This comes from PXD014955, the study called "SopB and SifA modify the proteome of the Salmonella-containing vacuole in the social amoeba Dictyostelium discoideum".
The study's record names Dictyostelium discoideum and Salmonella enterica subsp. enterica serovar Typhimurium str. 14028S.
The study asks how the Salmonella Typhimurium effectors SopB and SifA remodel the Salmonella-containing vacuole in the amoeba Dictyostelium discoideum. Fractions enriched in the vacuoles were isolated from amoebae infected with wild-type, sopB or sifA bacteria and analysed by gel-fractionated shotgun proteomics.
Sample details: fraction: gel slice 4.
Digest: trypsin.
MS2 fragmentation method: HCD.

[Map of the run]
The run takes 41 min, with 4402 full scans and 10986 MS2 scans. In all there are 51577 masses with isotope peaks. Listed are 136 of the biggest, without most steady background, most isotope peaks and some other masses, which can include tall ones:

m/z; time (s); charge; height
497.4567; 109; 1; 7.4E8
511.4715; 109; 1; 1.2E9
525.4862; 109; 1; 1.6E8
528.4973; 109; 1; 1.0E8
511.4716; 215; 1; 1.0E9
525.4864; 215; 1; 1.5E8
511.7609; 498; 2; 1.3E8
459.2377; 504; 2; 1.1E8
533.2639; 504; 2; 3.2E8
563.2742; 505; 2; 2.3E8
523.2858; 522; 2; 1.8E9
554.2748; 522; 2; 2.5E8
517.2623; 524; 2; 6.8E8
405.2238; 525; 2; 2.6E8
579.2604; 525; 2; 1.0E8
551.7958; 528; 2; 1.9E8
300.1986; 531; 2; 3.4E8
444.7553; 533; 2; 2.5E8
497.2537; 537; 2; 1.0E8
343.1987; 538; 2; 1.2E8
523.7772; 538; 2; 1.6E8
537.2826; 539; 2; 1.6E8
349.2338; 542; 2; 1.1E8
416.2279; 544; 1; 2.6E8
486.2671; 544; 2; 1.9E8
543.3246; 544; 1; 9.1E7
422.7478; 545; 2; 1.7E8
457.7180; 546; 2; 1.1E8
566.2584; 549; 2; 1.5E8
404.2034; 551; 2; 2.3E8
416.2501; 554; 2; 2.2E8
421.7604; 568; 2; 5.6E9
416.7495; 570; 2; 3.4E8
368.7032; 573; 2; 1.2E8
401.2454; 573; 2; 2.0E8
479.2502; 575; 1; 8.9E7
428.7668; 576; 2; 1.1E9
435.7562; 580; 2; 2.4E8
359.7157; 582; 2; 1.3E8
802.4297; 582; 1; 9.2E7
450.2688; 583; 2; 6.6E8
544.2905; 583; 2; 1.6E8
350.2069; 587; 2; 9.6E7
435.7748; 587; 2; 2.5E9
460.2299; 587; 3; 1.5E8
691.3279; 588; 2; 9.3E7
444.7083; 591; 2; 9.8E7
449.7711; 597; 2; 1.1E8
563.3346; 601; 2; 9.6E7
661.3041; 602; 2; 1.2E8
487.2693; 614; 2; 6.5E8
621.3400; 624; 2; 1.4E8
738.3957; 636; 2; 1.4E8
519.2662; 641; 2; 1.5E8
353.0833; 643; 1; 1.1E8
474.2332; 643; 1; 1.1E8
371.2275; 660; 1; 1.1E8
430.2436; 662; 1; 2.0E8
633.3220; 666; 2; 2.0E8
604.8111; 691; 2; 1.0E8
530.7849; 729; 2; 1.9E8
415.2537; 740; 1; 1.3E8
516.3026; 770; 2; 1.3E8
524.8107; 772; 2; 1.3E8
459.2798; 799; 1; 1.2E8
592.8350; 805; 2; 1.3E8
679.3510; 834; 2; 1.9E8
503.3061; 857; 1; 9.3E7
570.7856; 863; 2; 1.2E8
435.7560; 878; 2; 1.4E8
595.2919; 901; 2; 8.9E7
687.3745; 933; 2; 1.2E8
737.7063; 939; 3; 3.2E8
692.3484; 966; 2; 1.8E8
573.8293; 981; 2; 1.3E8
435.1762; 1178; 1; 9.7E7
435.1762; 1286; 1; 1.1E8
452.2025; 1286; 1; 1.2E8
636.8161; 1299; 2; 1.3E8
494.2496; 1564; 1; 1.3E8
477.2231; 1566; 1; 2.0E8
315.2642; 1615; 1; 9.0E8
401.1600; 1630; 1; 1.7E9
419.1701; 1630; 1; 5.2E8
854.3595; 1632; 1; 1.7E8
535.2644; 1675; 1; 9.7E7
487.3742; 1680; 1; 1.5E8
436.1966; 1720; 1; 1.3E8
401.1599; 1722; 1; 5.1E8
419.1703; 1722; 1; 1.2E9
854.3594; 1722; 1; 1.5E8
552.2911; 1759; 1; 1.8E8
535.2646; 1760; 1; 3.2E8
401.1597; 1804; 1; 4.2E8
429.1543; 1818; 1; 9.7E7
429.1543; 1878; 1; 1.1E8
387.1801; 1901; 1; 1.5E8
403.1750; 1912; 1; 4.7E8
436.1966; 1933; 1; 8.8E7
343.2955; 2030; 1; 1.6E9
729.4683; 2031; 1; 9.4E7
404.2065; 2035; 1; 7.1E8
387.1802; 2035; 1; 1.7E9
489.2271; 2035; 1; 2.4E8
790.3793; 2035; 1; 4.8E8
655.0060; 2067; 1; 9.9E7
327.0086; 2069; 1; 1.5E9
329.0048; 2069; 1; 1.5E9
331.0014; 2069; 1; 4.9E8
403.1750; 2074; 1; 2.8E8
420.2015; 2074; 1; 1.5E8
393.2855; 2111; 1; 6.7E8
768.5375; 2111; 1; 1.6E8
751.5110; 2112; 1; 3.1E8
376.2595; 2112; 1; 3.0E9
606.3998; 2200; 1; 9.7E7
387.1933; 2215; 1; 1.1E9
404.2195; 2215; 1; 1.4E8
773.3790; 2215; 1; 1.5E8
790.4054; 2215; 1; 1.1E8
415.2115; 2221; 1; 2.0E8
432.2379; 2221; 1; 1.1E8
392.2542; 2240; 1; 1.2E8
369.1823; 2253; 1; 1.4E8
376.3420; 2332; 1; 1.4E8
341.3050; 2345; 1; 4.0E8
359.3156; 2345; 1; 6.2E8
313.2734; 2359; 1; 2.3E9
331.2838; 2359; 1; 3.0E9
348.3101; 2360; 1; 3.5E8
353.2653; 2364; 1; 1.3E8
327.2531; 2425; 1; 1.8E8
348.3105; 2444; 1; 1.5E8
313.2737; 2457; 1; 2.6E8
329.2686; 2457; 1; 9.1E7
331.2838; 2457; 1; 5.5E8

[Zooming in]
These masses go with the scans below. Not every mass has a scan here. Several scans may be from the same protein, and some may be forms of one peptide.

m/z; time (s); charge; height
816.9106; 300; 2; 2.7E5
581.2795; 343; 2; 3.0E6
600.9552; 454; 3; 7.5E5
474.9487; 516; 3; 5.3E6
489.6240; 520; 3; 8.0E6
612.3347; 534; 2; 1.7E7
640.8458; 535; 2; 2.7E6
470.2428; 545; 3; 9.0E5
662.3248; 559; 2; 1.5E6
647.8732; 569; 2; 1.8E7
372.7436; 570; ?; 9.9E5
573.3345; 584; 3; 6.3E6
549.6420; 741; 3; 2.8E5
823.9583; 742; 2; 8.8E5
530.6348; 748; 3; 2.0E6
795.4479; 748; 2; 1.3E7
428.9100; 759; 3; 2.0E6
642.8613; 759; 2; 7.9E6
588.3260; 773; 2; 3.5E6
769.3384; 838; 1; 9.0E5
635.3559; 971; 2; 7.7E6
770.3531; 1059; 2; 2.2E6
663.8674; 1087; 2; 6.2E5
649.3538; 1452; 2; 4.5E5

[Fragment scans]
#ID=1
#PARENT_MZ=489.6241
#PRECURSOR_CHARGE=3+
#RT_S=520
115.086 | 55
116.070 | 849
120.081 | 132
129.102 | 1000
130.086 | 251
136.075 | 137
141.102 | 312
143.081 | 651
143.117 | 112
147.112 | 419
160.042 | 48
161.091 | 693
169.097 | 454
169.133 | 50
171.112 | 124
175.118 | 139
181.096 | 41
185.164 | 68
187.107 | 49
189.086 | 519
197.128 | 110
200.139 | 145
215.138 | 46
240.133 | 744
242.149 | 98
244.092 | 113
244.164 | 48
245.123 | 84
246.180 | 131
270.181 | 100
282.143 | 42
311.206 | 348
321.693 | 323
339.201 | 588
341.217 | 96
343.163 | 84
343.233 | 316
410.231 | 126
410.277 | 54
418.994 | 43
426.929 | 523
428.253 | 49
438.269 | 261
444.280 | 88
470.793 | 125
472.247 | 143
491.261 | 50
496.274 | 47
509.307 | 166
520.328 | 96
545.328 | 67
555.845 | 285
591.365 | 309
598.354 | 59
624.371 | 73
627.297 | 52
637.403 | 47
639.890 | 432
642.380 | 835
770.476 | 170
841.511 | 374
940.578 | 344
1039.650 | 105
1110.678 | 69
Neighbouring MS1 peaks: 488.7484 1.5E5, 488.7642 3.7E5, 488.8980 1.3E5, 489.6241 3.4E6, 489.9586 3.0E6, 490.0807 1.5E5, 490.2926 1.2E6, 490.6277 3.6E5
Annotation:
| m/z | ion |
|---|---|
| 147.11 | y1 +K |
| 246.18 | y2 +V |
| 343.23 | y3 +P |
| 444.28 | y4 +T |
| 545.33 | y5 +T |
| 642.38 | y6 +P |
| 321.69 | y6^2 |
| 770.48 | y7 +K |
| 841.51 | y8 +A |
| 940.58 | y9 +V |
| 470.79 | y9^2 |
| 1039.65 | y10 +V |
| 520.33 | y10^2 |
| 1110.68 | y11 +A |
| 555.85 | y11^2 |
| 591.37 | y12^2 +A |
| 639.89 | y13^2 +P |
| 426.93 | y13^3 |
| 189.09 | b2 +ST |
| 129.10 | y1-18 |
| 130.09 | y1-17 |
| 624.37 | y6-18 |
| 161.09 | a2 |
| 115.09 | internal AA-28 |
| 141.10 | internal PA-28 |
| 143.08 | internal AA |
| 143.12 | internal AV-28 |
| 169.10 | internal PA |
| 169.13 | internal PV-28 |
| 171.11 | internal AV |
| 197.13 | internal PV |
| 200.14 | internal AK |
| 240.13 | internal PAA |
| 242.15 | internal AAV |
| 270.18 | internal AVV |
| 339.20 | internal PAAV |
| 341.22 | internal AAVV |
| 438.27 | internal PAAVV |
| 496.27 | internal PTTPV |
| 509.31 | internal PAAVVA |
Rank 1: STPAAVVAKPTTPVK
Conf.: 99%

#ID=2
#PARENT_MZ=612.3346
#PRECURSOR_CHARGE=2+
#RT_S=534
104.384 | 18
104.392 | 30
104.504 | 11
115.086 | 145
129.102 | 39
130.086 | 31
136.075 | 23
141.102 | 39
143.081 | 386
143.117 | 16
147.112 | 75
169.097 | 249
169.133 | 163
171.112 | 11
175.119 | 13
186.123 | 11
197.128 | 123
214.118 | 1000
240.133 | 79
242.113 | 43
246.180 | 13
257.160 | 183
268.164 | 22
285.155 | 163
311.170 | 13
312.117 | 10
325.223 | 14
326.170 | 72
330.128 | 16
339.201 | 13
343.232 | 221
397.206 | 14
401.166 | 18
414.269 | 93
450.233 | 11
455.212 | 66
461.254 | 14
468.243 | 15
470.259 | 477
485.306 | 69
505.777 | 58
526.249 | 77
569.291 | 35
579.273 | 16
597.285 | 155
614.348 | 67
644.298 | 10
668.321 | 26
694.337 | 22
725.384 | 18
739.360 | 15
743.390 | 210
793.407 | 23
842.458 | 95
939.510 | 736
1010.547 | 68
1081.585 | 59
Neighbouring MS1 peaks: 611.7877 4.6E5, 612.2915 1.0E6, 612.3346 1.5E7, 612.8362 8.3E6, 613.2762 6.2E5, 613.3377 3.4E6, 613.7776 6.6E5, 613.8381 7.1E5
Annotation:
| m/z | ion |
|---|---|
| 147.11 | y1 +K |
| 246.18 | y2 +V |
| 343.23 | y3 +P |
| 414.27 | y4 +A |
| 485.31 | y5 +A |
| 614.35 | y6 +E |
| 743.39 | y7 +E |
| 842.46 | y8 +V |
| 939.51 | y9 +P |
| 470.26 | y9^2 |
| 1010.55 | y10 +A |
| 505.78 | y10^2 |
| 1081.59 | y11 +A |
| 143.08 | b2 +AA |
| 214.12 | b3 +A |
| 285.16 | b4 +A |
| 739.36 | b8 |
| 129.10 | y1-18 |
| 130.09 | y1-17 |
| 325.22 | y3-18 |
| 725.38 | y7-18 |
| 461.25 | y9-18^2 |
| 115.09 | a2 |
| 186.12 | a3 |
| 257.16 | a4 |
| 141.10 | internal AP-28 |
| 169.10 | internal AP |
| 169.13 | internal PV-28 |
| 197.13 | internal PV |
| 240.13 | internal AAP |
| 268.16 | internal APV |
| 311.17 | internal AAAP |
| 312.12 | internal EEA-18 |
| 326.17 | internal PVE |
| 330.13 | internal EEA |
| 339.20 | internal AAPV |
| 397.21 | internal APVE |
| 401.17 | internal EEAA |
| 455.21 | internal PVEE |
| 526.25 | internal PVEEA |
| 597.29 | internal PVEEAA |
Rank 1: AAAAPVEEAAPVK
Conf.: 99%

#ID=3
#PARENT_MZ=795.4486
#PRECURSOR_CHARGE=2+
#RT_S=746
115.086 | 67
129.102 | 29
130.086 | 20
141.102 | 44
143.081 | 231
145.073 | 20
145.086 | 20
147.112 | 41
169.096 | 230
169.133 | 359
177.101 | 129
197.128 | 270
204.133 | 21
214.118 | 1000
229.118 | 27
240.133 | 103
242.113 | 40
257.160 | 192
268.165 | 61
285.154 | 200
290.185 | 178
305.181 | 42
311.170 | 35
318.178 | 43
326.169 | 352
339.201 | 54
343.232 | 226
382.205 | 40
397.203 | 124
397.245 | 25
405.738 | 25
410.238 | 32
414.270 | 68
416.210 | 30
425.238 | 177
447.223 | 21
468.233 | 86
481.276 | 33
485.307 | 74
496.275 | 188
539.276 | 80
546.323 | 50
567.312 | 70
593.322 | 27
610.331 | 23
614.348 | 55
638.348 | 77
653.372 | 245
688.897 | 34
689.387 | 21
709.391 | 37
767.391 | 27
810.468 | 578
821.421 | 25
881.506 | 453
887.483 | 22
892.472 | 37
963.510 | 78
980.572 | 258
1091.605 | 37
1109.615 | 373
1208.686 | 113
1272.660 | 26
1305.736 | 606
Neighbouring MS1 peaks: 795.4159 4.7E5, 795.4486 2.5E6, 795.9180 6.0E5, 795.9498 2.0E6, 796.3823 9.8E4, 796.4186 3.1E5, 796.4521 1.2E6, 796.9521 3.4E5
Annotation:
| m/z | ion |
|---|---|
| 147.11 | y1 +K |
| 343.23 | y3 +PV |
| 414.27 | y4 +A |
| 485.31 | y5 +A |
| 614.35 | y6 +E |
| 810.47 | y8 +PV |
| 405.74 | y8^2 |
| 881.51 | y9 +A |
| 980.57 | y10 +V |
| 1109.62 | y11 +E |
| 1208.69 | y12 +V |
| 1305.74 | y13 +P |
| 653.37 | y13^2 |
| 688.90 | y14^2 +A |
| 143.08 | b2 +AA |
| 214.12 | b3 +A |
| 285.15 | b4 +A |
| 382.21 | b5 +P |
| 481.28 | b6 +V |
| 709.39 | b8 +EV |
| 129.10 | y1-18 |
| 130.09 | y1-17 |
| 397.25 | y4-17 |
| 1091.61 | y11-18 |
| 115.09 | a2 |
| 257.16 | a4 |
| 141.10 | internal AP-28 |
| 169.10 | internal AP |
| 169.13 | internal PV-28 |
| 197.13 | internal PV |
| 229.12 | internal VE |
| 240.13 | internal AAP |
| 268.17 | internal APV |
| 311.17 | internal AAAP |
| 326.17 | internal PVE |
| 339.20 | internal AAPV |
| 425.24 | internal PVEV |
| 496.28 | internal PVEVA |
Rank 1: AAAAPVEVAPVEAAPVK
Conf.: 99%

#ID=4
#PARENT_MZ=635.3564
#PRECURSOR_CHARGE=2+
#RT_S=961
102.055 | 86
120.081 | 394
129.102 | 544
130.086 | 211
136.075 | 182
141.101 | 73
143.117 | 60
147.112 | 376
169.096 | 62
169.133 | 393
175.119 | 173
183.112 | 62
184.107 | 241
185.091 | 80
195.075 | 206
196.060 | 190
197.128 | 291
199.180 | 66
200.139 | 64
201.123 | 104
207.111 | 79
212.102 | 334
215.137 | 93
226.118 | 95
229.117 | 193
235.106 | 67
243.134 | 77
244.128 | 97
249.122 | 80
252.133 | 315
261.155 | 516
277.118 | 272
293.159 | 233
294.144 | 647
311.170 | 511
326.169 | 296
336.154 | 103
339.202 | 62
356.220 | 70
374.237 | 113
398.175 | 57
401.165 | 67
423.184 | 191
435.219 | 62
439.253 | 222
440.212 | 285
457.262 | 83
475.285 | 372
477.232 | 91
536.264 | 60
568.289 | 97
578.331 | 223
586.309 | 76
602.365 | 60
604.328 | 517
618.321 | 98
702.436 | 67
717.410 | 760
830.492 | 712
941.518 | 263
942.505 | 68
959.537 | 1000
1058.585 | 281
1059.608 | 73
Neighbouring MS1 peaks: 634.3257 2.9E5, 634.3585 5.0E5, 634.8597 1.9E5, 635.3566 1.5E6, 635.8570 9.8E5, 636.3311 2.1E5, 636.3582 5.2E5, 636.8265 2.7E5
Annotation:
| m/z | ion |
|---|---|
| 147.11 | y1 +K |
| 261.16 | y2 +N |
| 374.24 | y3 +L |
| 475.29 | y4 +T |
| 604.33 | y5 +E |
| 717.41 | y6 +I |
| 830.49 | y7 +L |
| 959.54 | y8 +E |
| 578.33 | y10^2 +PV |
| 212.10 | b2 +NP |
| 311.17 | b3 +V |
| 440.21 | b4 +E |
| 129.10 | y1-18 |
| 130.09 | y1-17 |
| 244.13 | y2-17 |
| 941.52 | y8-18 |
| 942.51 | y8-17 |
| 195.08 | b2-17 |
| 293.16 | b3-18 |
| 294.14 | b3-17 |
| 423.18 | b4-17 |
| 536.26 | b5-17 |
| 184.11 | a2 |
| 169.13 | internal PV-28 |
| 197.13 | internal PV |
| 201.12 | internal VE-28 |
| 215.14 | internal TL |
| 229.12 | internal VE |
| 243.13 | internal EL |
| 326.17 | internal PVE |
| 439.25 | internal PVEL |
| 457.26 | internal LIET |
| 102.06 | immonium E |
Rank 1: NPVELIETLNK
Conf.: 99%

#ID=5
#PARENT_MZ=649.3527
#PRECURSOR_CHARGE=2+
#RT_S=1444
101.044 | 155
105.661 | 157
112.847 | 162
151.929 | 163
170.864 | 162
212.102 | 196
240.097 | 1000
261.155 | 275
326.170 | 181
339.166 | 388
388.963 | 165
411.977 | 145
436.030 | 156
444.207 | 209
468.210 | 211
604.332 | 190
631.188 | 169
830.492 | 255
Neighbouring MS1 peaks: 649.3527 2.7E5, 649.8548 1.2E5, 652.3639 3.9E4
Against scan 4, this peptide measures about 27.99 Da heavier. The peaks in common include scan 4's y2, y5 and y7. Moved by the same mass: scan 4's b2 to 240.10, b3 to 339.17, b4 to 468.21.
Annotation:
| m/z | ion |
|---|---|
| 261.16 | y2 +NK |
| 604.33 | y5 +ETL |
| 830.49 | y7 +LI |
| 240.10 | b2 +[Formyl]-NP |
| 339.17 | b3 +V |
| 468.21 | b4 +E |
| 212.10 | a2 |
| 326.17 | internal PVE |
Rank 1: [Formyl]-NPVELIETLNK
Conf.: 90%

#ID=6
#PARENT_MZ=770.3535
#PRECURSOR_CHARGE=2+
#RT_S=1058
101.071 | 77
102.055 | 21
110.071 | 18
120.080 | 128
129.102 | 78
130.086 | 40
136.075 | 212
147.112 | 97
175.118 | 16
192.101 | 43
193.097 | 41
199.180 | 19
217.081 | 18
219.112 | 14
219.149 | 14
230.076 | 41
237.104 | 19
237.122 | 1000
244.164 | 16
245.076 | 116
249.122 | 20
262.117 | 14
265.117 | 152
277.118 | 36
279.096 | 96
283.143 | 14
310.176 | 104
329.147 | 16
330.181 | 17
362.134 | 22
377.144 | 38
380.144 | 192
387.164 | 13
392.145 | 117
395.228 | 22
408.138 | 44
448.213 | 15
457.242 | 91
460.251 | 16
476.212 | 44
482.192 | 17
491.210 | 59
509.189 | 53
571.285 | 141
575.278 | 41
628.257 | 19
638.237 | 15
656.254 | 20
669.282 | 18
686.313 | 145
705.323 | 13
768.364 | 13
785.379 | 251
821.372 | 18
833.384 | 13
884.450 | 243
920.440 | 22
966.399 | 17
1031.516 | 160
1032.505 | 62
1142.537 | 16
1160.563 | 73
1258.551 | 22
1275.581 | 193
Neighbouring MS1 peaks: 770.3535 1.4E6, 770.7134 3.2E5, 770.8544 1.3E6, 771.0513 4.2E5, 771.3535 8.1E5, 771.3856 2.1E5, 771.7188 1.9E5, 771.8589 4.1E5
Annotation:
| m/z | ion |
|---|---|
| 147.11 | y1 +K |
| 310.18 | y2 +Y |
| 457.24 | y3 +F |
| 571.29 | y4 +N |
| 686.31 | y5 +D |
| 785.38 | y6 +V |
| 884.45 | y7 +V |
| 1031.52 | y8 +F |
| 1160.56 | y9 +E |
| 1275.58 | y10 +D |
| 265.12 | b2 +TY |
| 380.14 | b3 +D |
| 509.19 | b4 +E |
| 656.25 | b5 +F |
| 129.10 | y1-18 |
| 130.09 | y1-17 |
| 669.28 | y5-17 |
| 768.36 | y6-17 |
| 1142.54 | y9-18 |
| 1258.55 | y10-17 |
| 362.13 | b3-18 |
| 638.24 | b5-18 |
| 237.12 | a2 |
| 628.26 | a5 |
| 217.08 | internal DE-28 |
| 230.08 | internal DN |
| 245.08 | internal DE |
| 249.12 | internal EF-28 |
| 262.12 | internal NF |
| 277.12 | internal EF |
| 279.10 | internal YD |
| 329.15 | internal VDN |
| 377.14 | internal DNF |
| 392.15 | internal DEF |
| 408.14 | internal YDE |
| 476.21 | internal VDNF |
| 491.21 | internal DEFV |
| 102.06 | immonium E |
| 120.08 | immonium F |
| 136.08 | immonium Y |
Rank 1: TYDEFVVDNFYK
Conf.: 99%

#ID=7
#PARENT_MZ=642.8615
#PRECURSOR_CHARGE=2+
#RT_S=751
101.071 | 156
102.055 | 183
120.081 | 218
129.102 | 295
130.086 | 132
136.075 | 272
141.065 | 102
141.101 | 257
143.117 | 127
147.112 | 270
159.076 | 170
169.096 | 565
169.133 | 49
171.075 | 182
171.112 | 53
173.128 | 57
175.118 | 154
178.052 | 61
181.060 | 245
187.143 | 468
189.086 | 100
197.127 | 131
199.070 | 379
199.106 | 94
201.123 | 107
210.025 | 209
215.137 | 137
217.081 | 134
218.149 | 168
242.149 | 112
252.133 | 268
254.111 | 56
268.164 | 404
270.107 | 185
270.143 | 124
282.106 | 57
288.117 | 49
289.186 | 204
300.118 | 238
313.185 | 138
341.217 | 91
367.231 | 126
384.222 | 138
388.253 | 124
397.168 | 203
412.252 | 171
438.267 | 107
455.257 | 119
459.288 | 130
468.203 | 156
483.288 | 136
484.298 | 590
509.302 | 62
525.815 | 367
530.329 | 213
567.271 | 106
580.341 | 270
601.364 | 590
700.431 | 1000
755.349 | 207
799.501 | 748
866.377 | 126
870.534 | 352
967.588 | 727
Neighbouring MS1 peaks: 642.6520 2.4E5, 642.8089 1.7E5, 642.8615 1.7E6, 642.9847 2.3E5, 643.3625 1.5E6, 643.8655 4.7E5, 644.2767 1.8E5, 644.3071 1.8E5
Annotation:
| m/z | ion |
|---|---|
| 147.11 | y1 +K |
| 218.15 | y2 +A |
| 289.19 | y3 +A |
| 388.25 | y4 +V |
| 459.29 | y5 +A |
| 530.33 | y6 +A |
| 601.36 | y7 +A |
| 700.43 | y8 +V |
| 799.50 | y9 +V |
| 870.53 | y10 +A |
| 967.59 | y11 +P |
| 484.30 | y11^2 |
| 217.08 | b2 +ES |
| 129.10 | y1-18 |
| 130.09 | y1-17 |
| 201.12 | y2-17 |
| 525.82 | y12-18^2 |
| 199.07 | b2-18 |
| 300.12 | b3-18 |
| 397.17 | b4-18 |
| 468.20 | b5-18 |
| 567.27 | b6-18 |
| 102.06 | a1 |
| 189.09 | a2 |
| 141.10 | internal PA-28 |
| 143.12 | internal AV-28 |
| 169.10 | internal PA |
| 171.11 | internal AV |
| 199.11 | internal TP |
| 242.15 | internal VAA |
| 252.13 | internal TPA-18 |
| 268.16 | internal PAV |
| 270.14 | internal TPA |
| 313.19 | internal VAAA |
| 341.22 | internal AVVA |
| 367.23 | internal PAVV |
| 438.27 | internal PAVVA |
| 509.30 | internal PAVVAA |
Rank 1: ESTPAVVAAAVAAK
Conf.: 99%

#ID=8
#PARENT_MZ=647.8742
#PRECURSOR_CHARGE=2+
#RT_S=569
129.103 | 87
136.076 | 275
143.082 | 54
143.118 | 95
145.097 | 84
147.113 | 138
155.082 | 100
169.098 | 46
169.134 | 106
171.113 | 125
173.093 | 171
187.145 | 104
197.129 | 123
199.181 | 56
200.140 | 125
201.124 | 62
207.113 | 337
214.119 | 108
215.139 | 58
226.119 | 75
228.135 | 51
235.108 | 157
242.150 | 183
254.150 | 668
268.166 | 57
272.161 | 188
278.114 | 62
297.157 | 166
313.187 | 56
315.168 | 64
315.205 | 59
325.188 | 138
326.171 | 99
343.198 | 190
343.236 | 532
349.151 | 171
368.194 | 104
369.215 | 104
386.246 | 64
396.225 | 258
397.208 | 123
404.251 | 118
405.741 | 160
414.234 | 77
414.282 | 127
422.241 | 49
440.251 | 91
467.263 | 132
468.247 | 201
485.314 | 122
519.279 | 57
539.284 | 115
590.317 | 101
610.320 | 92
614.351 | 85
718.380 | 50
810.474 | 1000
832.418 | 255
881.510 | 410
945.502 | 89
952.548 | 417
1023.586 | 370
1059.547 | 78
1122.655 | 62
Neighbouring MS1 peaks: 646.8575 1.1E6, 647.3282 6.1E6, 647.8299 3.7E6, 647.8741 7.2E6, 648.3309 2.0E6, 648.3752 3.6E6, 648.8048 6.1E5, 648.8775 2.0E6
Annotation:
| m/z | ion |
|---|---|
| 147.11 | y1 +K |
| 343.24 | y3 +PV |
| 485.31 | y5 +AA |
| 614.35 | y6 +E |
| 810.47 | y8 +PV |
| 405.74 | y8^2 |
| 881.51 | y9 +A |
| 952.55 | y10 +A |
| 1023.59 | y11 +A |
| 1122.66 | y12 +V |
| 173.09 | b2 +AT |
| 272.16 | b3 +V |
| 343.20 | b4 +A |
| 414.23 | b5 +A |
| 129.10 | y1-18 |
| 155.08 | b2-18 |
| 254.15 | b3-18 |
| 325.19 | b4-18 |
| 396.23 | b5-18 |
| 467.26 | b6-18 |
| 145.10 | a2 |
| 315.21 | a4 |
| 143.08 | internal AA |
| 143.12 | internal VA-28 |
| 169.10 | internal AP |
| 169.13 | internal PV-28 |
| 171.11 | internal VA |
| 197.13 | internal PV |
| 201.12 | internal TV |
| 214.12 | internal AAA |
| 242.15 | internal VAA |
| 268.17 | internal APV |
| 313.19 | internal VAAA |
| 326.17 | internal PVE |
| 397.21 | internal APVE |
| 468.25 | internal PVEAA |
Rank 1: ATVAAAPVEAAPVK
Conf.: 99%

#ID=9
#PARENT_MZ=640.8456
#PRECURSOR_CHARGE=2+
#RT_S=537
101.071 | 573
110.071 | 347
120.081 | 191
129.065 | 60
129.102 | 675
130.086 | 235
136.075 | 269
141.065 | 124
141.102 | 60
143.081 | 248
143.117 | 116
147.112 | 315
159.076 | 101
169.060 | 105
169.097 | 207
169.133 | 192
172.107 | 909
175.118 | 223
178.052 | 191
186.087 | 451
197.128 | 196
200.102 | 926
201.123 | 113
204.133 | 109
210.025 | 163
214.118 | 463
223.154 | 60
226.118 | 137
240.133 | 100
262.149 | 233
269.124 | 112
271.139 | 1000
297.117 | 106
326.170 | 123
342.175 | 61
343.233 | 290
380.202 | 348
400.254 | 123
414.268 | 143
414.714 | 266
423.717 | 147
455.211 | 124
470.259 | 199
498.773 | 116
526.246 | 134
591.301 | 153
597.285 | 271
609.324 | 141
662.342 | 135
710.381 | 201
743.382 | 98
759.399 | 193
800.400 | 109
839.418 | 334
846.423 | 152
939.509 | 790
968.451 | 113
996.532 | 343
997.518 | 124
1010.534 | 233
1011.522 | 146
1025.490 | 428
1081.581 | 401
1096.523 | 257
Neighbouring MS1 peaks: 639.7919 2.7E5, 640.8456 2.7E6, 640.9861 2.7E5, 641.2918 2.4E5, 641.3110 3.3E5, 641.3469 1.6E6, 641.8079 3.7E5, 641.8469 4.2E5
Relative to scan 2, this peptide measures about 57.02 Da heavier. The peaks in common include that scan's y1, y3, y4, y7, y9, y9^2, y10 and y11. Shifted by that mass: that scan's b2 to 200.10, b3 to 271.14, b4 to 342.18.
Annotation:
| m/z | ion |
|---|---|
| 147.11 | y1 +K |
| 343.23 | y3 +PV |
| 414.27 | y4 +A |
| 743.38 | y7 +EEA |
| 939.51 | y9 +PV |
| 470.26 | y9^2 |
| 1010.53 | y10 +A |
| 1081.58 | y11 +A |
| 129.07 | b1 +[Carbamidomethyl]-A |
| 200.10 | b2 +A |
| 271.14 | b3 +A |
| 342.18 | b4 +A |
| 129.10 | y1-18 |
| 130.09 | y1-17 |
| 101.07 | a1 |
| 172.11 | a2 |
| 214.12 | internal AAA |
| 240.13 | internal AAP |
| 326.17 | internal PVE |
| 455.21 | internal PVEE |
| 526.25 | internal PVEEA |
| 597.29 | internal PVEEAA |
Rank 1: [Carbamidomethyl]-AAAAPVEEAAPVK
Conf.: 80%
Also possible: something else, probability 20%

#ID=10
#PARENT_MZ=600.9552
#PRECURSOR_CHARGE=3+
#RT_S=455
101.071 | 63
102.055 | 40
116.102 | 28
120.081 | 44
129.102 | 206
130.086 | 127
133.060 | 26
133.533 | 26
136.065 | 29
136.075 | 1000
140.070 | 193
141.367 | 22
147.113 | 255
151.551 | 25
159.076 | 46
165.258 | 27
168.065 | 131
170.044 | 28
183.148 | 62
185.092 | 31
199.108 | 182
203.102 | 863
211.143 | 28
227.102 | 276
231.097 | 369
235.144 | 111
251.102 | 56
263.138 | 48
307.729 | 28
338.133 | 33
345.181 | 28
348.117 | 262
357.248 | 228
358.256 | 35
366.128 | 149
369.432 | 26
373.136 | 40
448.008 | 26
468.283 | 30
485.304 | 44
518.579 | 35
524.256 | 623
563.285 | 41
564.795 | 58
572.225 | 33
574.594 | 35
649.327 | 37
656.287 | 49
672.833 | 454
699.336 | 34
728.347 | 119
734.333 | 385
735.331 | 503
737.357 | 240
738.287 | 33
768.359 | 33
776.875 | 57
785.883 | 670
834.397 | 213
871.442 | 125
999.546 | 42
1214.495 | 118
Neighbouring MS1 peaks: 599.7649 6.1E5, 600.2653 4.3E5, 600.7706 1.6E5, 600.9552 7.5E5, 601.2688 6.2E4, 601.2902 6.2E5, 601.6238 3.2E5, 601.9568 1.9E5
Annotation:
| m/z | ion |
|---|---|
| 147.11 | y1 +K |
| 357.25 | y3 +PI |
| 485.30 | y4 +Q |
| 871.44 | y7 +EQE |
| 999.55 | y8 +K |
| 564.80 | y9^2 +E |
| 672.83 | y11^2 +SE |
| 737.36 | y12^2 +E |
| 785.88 | y13^2 +P |
| 524.26 | y13^3 |
| 231.10 | b2 +TE |
| 129.10 | y1-18 |
| 130.09 | y1-17 |
| 468.28 | y4-17 |
| 728.35 | y12-18^2 |
| 776.88 | y13-18^2 |
| 203.10 | a2 |
| 101.07 | immonium Q |
| 102.06 | immonium E |
Rank 1: TEPESEEKEQEQPIK
Conf.: 99%

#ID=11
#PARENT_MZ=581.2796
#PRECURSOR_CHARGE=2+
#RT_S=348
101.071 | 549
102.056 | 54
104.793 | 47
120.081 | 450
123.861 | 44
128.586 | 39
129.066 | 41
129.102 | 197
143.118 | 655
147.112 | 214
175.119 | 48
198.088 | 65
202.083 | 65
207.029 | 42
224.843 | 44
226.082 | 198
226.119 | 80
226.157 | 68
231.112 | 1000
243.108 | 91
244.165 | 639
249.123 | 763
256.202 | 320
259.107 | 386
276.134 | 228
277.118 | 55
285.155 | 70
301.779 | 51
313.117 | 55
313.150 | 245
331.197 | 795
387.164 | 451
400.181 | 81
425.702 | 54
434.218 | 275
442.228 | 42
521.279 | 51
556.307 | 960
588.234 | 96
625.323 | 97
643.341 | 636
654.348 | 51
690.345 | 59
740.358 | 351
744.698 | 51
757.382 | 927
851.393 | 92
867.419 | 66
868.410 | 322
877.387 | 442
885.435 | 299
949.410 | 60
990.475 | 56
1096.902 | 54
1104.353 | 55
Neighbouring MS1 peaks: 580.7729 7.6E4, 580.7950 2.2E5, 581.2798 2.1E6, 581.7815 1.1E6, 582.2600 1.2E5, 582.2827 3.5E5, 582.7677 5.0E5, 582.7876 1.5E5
Annotation:
| m/z | ion |
|---|---|
| 147.11 | y1 +K |
| 244.17 | y2 +P |
| 331.20 | y3 +S |
| 556.31 | y5 +PQ |
| 643.34 | y6 +S |
| 757.38 | y7 +N |
| 885.44 | y8 +Q |
| 277.12 | b2 +EF |
| 129.10 | y1-18 |
| 226.16 | y2-18 |
| 442.23 | y4-17 |
| 625.32 | y6-18 |
| 740.36 | y7-17 |
| 868.41 | y8-17 |
| 434.22 | y8-18^2 |
| 259.11 | b2-18 |
| 387.16 | b3-18 |
| 588.23 | b5-18 |
| 102.06 | a1 |
| 249.12 | a2 |
| 202.08 | internal NS |
| 226.12 | internal PQ |
| 243.11 | internal QN |
| 276.13 | internal FQ |
| 313.15 | internal SPQ |
| 400.18 | internal SPQS |
| 101.07 | immonium Q |
| 120.08 | immonium F |
Rank 1: EFQNSPQSPK
Conf.: 99%

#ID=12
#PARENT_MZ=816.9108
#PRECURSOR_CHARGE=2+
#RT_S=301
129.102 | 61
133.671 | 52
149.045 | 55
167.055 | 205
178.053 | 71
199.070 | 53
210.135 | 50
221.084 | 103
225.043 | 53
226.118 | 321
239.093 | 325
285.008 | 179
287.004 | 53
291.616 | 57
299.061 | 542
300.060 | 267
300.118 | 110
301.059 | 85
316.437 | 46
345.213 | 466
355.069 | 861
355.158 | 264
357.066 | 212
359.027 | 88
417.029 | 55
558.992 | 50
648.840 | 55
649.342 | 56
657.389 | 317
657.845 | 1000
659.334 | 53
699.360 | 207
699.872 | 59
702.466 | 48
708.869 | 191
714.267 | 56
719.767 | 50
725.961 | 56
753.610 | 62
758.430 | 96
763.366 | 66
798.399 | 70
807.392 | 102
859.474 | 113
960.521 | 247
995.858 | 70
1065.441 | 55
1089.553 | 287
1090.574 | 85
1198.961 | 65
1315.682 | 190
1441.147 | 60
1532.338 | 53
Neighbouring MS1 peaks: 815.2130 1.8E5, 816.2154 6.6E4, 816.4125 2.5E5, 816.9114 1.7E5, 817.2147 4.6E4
Annotation:
| m/z | ion |
|---|---|
| 345.21 | y3 +PTK |
| 657.39 | y6 +PSK |
| 758.43 | y7 +T |
| 859.47 | y8 +T |
| 960.52 | y9 +T |
| 1089.55 | y10 +E |
| 657.85 | y12^2 +PQ |
| 129.10 | y1-18 |
| 648.84 | y12-18^2 |
| 649.34 | y12-17^2 |
| 699.36 | y13-18^2 |
| 699.87 | y13-17^2 |
| 199.07 | b2-18 |
| 300.12 | b3-18 |
| 807.39 | prec-18^2 |
| 355.16 | internal PQE |
Rank 1: ESTPQETTTPSKPTK at M+1
Conf.: 90%

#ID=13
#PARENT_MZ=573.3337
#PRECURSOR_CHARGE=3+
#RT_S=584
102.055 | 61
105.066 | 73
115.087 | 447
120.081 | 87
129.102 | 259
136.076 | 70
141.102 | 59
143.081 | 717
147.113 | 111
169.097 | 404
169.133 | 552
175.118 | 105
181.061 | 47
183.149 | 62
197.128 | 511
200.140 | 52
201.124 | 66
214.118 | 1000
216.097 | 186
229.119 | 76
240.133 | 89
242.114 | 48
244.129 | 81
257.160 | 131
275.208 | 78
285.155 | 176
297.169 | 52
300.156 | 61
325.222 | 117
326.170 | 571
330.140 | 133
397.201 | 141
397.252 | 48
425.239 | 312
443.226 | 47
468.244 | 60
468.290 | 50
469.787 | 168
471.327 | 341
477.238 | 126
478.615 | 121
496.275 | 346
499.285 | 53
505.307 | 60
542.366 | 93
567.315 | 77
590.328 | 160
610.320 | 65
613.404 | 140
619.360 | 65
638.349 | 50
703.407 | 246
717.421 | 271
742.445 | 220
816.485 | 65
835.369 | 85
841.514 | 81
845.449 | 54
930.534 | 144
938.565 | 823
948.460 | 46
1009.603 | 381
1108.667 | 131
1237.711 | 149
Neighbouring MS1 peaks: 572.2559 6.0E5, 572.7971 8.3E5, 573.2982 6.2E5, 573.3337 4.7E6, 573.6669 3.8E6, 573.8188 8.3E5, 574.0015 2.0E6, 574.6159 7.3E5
Against scan 3, the neutral mass is about 128.10 Da heavier. The peaks in common include that scan's b2, b3, b4 and y1. Shifted by that mass: that scan's y3 to 471.33 (y4 here), y4 to 542.37 (y5 here), y5 to 613.40 (y6 here), y6 to 742.45 (y7 here), y8 to 938.57 (y9 here).
Annotation:
| m/z | ion |
|---|---|
| 147.11 | y1 +K |
| 275.21 | y2 +K |
| 471.33 | y4 +PV |
| 542.37 | y5 +A |
| 613.40 | y6 +A |
| 742.45 | y7 +E |
| 841.51 | y8 +V |
| 938.57 | y9 +P |
| 469.79 | y9^2 |
| 1009.60 | y10 +A |
| 505.31 | y10^2 |
| 1108.67 | y11 +V |
| 1237.71 | y12 +E |
| 619.36 | y12^2 |
| 717.42 | y14^2 +PV |
| 143.08 | b2 +AA |
| 214.12 | b3 +A |
| 285.16 | b4 +A |
| 610.32 | b7 +PVE |
| 129.10 | y1-18 |
| 115.09 | a2 |
| 257.16 | a4 |
| 141.10 | internal AP-28 |
| 169.10 | internal AP |
| 169.13 | internal PV-28 |
| 197.13 | internal PV |
| 201.12 | internal VE-28 |
| 229.12 | internal VE |
| 240.13 | internal AAP |
| 300.16 | internal EVA |
| 325.22 | internal PVK |
| 326.17 | internal PVE |
| 425.24 | internal PVEV |
| 468.24 | internal PVEAA |
| 496.28 | internal PVEVA |
| 102.06 | immonium E |
Rank 1: AAAAPVEVAPVEAAPVKK
Conf.: 99%

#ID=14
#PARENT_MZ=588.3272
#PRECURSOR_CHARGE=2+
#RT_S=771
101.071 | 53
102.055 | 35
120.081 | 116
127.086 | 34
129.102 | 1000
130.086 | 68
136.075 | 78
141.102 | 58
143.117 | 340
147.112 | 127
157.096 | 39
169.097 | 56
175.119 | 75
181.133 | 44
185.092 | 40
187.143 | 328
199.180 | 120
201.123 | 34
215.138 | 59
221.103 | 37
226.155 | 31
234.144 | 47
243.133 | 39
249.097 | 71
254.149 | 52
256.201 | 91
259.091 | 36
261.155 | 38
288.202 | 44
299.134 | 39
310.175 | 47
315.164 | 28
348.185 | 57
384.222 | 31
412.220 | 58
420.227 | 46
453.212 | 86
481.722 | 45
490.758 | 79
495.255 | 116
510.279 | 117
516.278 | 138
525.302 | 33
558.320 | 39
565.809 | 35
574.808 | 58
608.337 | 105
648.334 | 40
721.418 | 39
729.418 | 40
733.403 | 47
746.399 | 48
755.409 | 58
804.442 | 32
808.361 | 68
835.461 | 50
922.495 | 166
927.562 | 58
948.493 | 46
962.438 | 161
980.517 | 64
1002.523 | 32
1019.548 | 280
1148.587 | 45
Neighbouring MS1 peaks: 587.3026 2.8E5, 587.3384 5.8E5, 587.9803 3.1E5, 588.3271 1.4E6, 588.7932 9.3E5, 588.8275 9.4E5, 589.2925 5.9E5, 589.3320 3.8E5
Annotation:
| m/z | ion |
|---|---|
| 147.11 | y1 +K |
| 234.14 | y2 +S |
| 348.19 | y3 +N |
| 495.26 | y4 +F |
| 608.34 | y5 +L |
| 721.42 | y6 +L |
| 835.46 | y7 +N |
| 922.50 | y8 +S |
| 1019.55 | y9 +P |
| 510.28 | y9^2 |
| 157.10 | b1 +[Carbamidomethyl]-V |
| 254.15 | b2 +P |
| 130.09 | y1-17 |
| 1002.52 | y9-17 |
| 129.10 | a1 |
| 226.16 | a2 |
| 185.09 | internal PS |
| 299.13 | internal PSN |
| 315.16 | internal SNL |
| 412.22 | internal PSNL |
| 525.30 | internal PSNLL |
| 120.08 | immonium F |
Rank 1: [Carbamidomethyl]-VPSNLLFNSK
Conf.: 85%
Also possible: something else, probability 15%

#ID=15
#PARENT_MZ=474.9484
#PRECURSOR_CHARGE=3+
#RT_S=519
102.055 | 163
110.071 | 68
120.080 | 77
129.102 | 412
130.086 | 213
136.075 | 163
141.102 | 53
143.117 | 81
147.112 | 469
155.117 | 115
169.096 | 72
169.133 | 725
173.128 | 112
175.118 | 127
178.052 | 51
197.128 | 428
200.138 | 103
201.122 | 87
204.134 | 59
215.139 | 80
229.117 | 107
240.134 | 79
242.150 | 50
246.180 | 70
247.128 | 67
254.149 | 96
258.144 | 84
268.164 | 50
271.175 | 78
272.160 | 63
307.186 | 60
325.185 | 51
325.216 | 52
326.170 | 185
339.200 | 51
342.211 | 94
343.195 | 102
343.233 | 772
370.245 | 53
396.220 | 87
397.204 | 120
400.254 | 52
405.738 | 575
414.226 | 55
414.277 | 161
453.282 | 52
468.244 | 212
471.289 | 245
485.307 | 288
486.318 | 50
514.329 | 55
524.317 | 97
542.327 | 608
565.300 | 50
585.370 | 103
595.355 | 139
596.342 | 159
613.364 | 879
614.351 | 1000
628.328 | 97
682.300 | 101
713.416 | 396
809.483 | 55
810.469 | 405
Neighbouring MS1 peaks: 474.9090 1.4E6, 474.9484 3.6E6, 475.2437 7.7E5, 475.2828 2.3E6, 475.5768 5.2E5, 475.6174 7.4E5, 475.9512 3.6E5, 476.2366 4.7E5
Relative to scan 8, the neutral mass is about 128.09 Da heavier. The peaks in common include scan 8's y1, y3, y5, y6, y8 and y8^2. Shifted by that mass: that scan's b3 to 400.25 (b4 here), b4 to 471.29 (b5 here), b5 to 542.33 (b6 here).
Annotation:
| m/z | ion |
|---|---|
| 147.11 | y1 +K |
| 246.18 | y2 +V |
| 343.23 | y3 +P |
| 485.31 | y5 +AA |
| 614.35 | y6 +E |
| 713.42 | y7 +V |
| 810.47 | y8 +P |
| 405.74 | y8^2 |
| 200.14 | b2 +KA |
| 400.25 | b4 +TV |
| 471.29 | b5 +A |
| 542.33 | b6 +A |
| 613.36 | b7 +A |
| 307.19 | b7^2 |
| 809.48 | b9 +PV |
| 129.10 | y1-18 |
| 130.09 | y1-17 |
| 453.28 | b5-18 |
| 524.32 | b6-18 |
| 595.36 | b7-18 |
| 596.34 | b7-17 |
| 514.33 | a6 |
| 585.37 | a7 |
| 141.10 | internal AP-28 |
| 169.10 | internal AP |
| 169.13 | internal PV-28 |
| 173.13 | internal TV-28 |
| 197.13 | internal PV |
| 201.12 | internal TV |
| 229.12 | internal VE |
| 240.13 | internal AAP |
| 242.15 | internal VAA |
| 254.15 | internal ATV-18 |
| 268.16 | internal APV |
| 272.16 | internal ATV |
| 326.17 | internal PVE |
| 339.20 | internal AAPV |
| 343.20 | internal ATVA |
| 397.20 | internal APVE |
| 468.24 | internal PVEAA |
| 565.30 | internal PVEAAP |
| 102.06 | immonium E |
Rank 1: KATVAAAPVEAAPVK
Conf.: 99%

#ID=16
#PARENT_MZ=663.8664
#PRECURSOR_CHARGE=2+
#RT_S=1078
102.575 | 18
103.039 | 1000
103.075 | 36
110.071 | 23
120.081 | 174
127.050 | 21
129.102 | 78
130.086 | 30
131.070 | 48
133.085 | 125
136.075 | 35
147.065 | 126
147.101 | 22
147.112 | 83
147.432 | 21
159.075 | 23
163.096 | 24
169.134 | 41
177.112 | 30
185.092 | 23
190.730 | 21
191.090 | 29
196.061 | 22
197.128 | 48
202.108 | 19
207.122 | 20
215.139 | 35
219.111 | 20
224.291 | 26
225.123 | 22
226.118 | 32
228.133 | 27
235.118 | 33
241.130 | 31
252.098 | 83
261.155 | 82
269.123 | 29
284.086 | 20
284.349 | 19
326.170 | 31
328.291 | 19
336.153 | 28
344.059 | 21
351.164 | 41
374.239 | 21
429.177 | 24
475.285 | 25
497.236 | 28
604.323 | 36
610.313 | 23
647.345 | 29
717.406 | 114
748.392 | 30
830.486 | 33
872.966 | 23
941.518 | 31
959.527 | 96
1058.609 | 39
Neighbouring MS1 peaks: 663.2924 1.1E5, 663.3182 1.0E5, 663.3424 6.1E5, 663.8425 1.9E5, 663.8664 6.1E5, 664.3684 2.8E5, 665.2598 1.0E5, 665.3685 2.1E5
Relative to scan 4, this peptide measures about 57.02 Da heavier. The peaks in common include scan 4's y1, y2, y3, y4, y5, y6, y7 and y8. Moved by the same mass: scan 4's b2 to 269.12, b4 to 497.24.
Annotation:
| m/z | ion |
|---|---|
| 147.11 | y1 +K |
| 261.16 | y2 +N |
| 374.24 | y3 +L |
| 475.29 | y4 +T |
| 604.32 | y5 +E |
| 717.41 | y6 +I |
| 830.49 | y7 +L |
| 959.53 | y8 +E |
| 1058.61 | y9 +V |
| 269.12 | b2 +[Carbamidomethyl]-NP |
| 497.24 | b4 +VE |
| 610.31 | b5 +L |
| 129.10 | y1-18 |
| 130.09 | y1-17 |
| 941.52 | y8-18 |
| 252.10 | b2-17 |
| 351.16 | b3-17 |
| 241.13 | a2 |
| 326.17 | internal PVE |
Rank 1: [Carbamidomethyl]-NPVELIETLNK
Conf.: 65%
Also possible: something else, probability 35%

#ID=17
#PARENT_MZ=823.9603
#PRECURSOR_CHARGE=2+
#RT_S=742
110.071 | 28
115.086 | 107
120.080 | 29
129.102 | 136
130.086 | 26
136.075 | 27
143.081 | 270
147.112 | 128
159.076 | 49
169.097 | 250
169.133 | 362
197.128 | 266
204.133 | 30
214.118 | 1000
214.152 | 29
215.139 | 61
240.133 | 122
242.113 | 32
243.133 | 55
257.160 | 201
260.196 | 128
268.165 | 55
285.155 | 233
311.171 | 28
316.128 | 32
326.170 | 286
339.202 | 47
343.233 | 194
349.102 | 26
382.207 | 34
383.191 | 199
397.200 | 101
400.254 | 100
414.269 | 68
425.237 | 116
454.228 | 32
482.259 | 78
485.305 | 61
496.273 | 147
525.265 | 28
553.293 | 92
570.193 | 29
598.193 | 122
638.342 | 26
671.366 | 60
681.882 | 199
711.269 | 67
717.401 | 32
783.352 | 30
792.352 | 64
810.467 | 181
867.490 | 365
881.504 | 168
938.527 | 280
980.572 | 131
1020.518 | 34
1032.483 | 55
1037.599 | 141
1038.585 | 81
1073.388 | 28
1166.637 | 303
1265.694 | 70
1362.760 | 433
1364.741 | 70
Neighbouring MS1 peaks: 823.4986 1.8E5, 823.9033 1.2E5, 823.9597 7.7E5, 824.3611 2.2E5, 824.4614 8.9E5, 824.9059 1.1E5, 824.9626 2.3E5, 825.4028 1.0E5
Compared with scan 3, this peptide measures about 57.02 Da heavier. The peaks in common include that scan's b2, b3, b4, b5, y1, y3, y4 and y5. Shifted by that mass: scan 3's y6 to 671.37, y8 to 867.49, y9 to 938.53, y10 to 1037.60, y11 to 1166.64.
Annotation:
| m/z | ion |
|---|---|
| 147.11 | y1 +K |
| 343.23 | y3 +PV |
| 414.27 | y4 +A |
| 485.31 | y5 +A |
| 671.37 | y6 +E[Carbamidomethyl] |
| 867.49 | y8 +PV |
| 938.53 | y9 +A |
| 1037.60 | y10 +V |
| 1166.64 | y11 +E |
| 1265.69 | y12 +V |
| 1362.76 | y13 +P |
| 681.88 | y13^2 |
| 717.40 | y14^2 +A |
| 143.08 | b2 +AA |
| 214.12 | b3 +A |
| 285.16 | b4 +A |
| 382.21 | b5 +P |
| 129.10 | y1-18 |
| 130.09 | y1-17 |
| 115.09 | a2 |
| 257.16 | a4 |
| 169.10 | internal AP |
| 169.13 | internal PV-28 |
| 197.13 | internal PV |
| 240.13 | internal AAP |
| 268.17 | internal APV |
| 311.17 | internal AAAP |
| 326.17 | internal PVE |
| 339.20 | internal AAPV |
| 383.19 | internal PVE[Carbamidomethyl] |
| 425.24 | internal PVEV |
| 454.23 | internal APVE[Carbamidomethyl] |
| 496.27 | internal PVEVA |
| 525.27 | internal PVE[Carbamidomethyl]AA |
Rank 1: AAAAPVEVAPVE[Carbamidomethyl]AAPVK
Conf.: 90%

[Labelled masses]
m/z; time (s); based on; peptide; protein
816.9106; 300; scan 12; ESTPQETTTPSKPTK at M+1; Ribosomal protein L1 family protein (Q55G29)
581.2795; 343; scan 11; EFQNSPQSPK; Ribosomal protein L1 family protein (Q55G29)
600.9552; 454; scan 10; TEPESEEKEQEQPIK; Ribosomal protein L1 family protein (Q55G29)
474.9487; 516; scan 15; KATVAAAPVEAAPVK; Ribosomal protein L1 family protein (Q55G29)
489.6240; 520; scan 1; STPAAVVAKPTTPVK; Ribosomal protein L1 family protein (Q55G29)
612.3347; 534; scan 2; AAAAPVEEAAPVK; Ribosomal protein L1 family protein (Q55G29)
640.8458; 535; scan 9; [Carbamidomethyl]-AAAAPVEEAAPVK (uncertain); Ribosomal protein L1 family protein (Q55G29), if the peptide is right
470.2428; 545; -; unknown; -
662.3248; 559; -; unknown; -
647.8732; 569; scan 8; ATVAAAPVEAAPVK; Ribosomal protein L1 family protein (Q55G29)
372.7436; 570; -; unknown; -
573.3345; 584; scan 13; AAAAPVEVAPVEAAPVKK; Ribosomal protein L1 family protein (Q55G29)
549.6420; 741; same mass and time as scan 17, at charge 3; AAAAPVEVAPVE[Carbamidomethyl]AAPVK; Ribosomal protein L1 family protein (Q55G29)
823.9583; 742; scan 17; AAAAPVEVAPVE[Carbamidomethyl]AAPVK; Ribosomal protein L1 family protein (Q55G29)
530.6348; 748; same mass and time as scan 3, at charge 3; AAAAPVEVAPVEAAPVK; Ribosomal protein L1 family protein (Q55G29)
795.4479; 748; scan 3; AAAAPVEVAPVEAAPVK; Ribosomal protein L1 family protein (Q55G29)
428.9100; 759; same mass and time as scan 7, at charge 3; ESTPAVVAAAVAAK; Ribosomal protein L1 family protein (Q55G29)
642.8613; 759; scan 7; ESTPAVVAAAVAAK; Ribosomal protein L1 family protein (Q55G29)
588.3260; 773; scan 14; [Carbamidomethyl]-VPSNLLFNSK; Ribosomal protein L1 family protein (Q55G29)
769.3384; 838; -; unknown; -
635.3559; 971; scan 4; NPVELIETLNK; Ribosomal protein L1 family protein (Q55G29)
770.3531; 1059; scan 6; TYDEFVVDNFYK; Ribosomal protein L1 family protein (Q55G29)
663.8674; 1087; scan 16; [Carbamidomethyl]-NPVELIETLNK (uncertain); Ribosomal protein L1 family protein (Q55G29), if the peptide is right
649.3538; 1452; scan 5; [Formyl]-NPVELIETLNK; Ribosomal protein L1 family protein (Q55G29)

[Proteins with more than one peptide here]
- Scans 1, 2, 3, 4, 5, 6, 7, 8, 10, 11, 12, 13, 14, 15 and 17: 13 peptides of Ribosomal protein L1 family protein (DDB_G0267850, Q55G29). These scans cover residues 151-162, 172-181, 189-199, 270-279, 320-334, 351-365, 380-393, 414-428, 541-558, 562-576 and 582-594 of its 618 residues. Scans 9 and 16 may belong here too.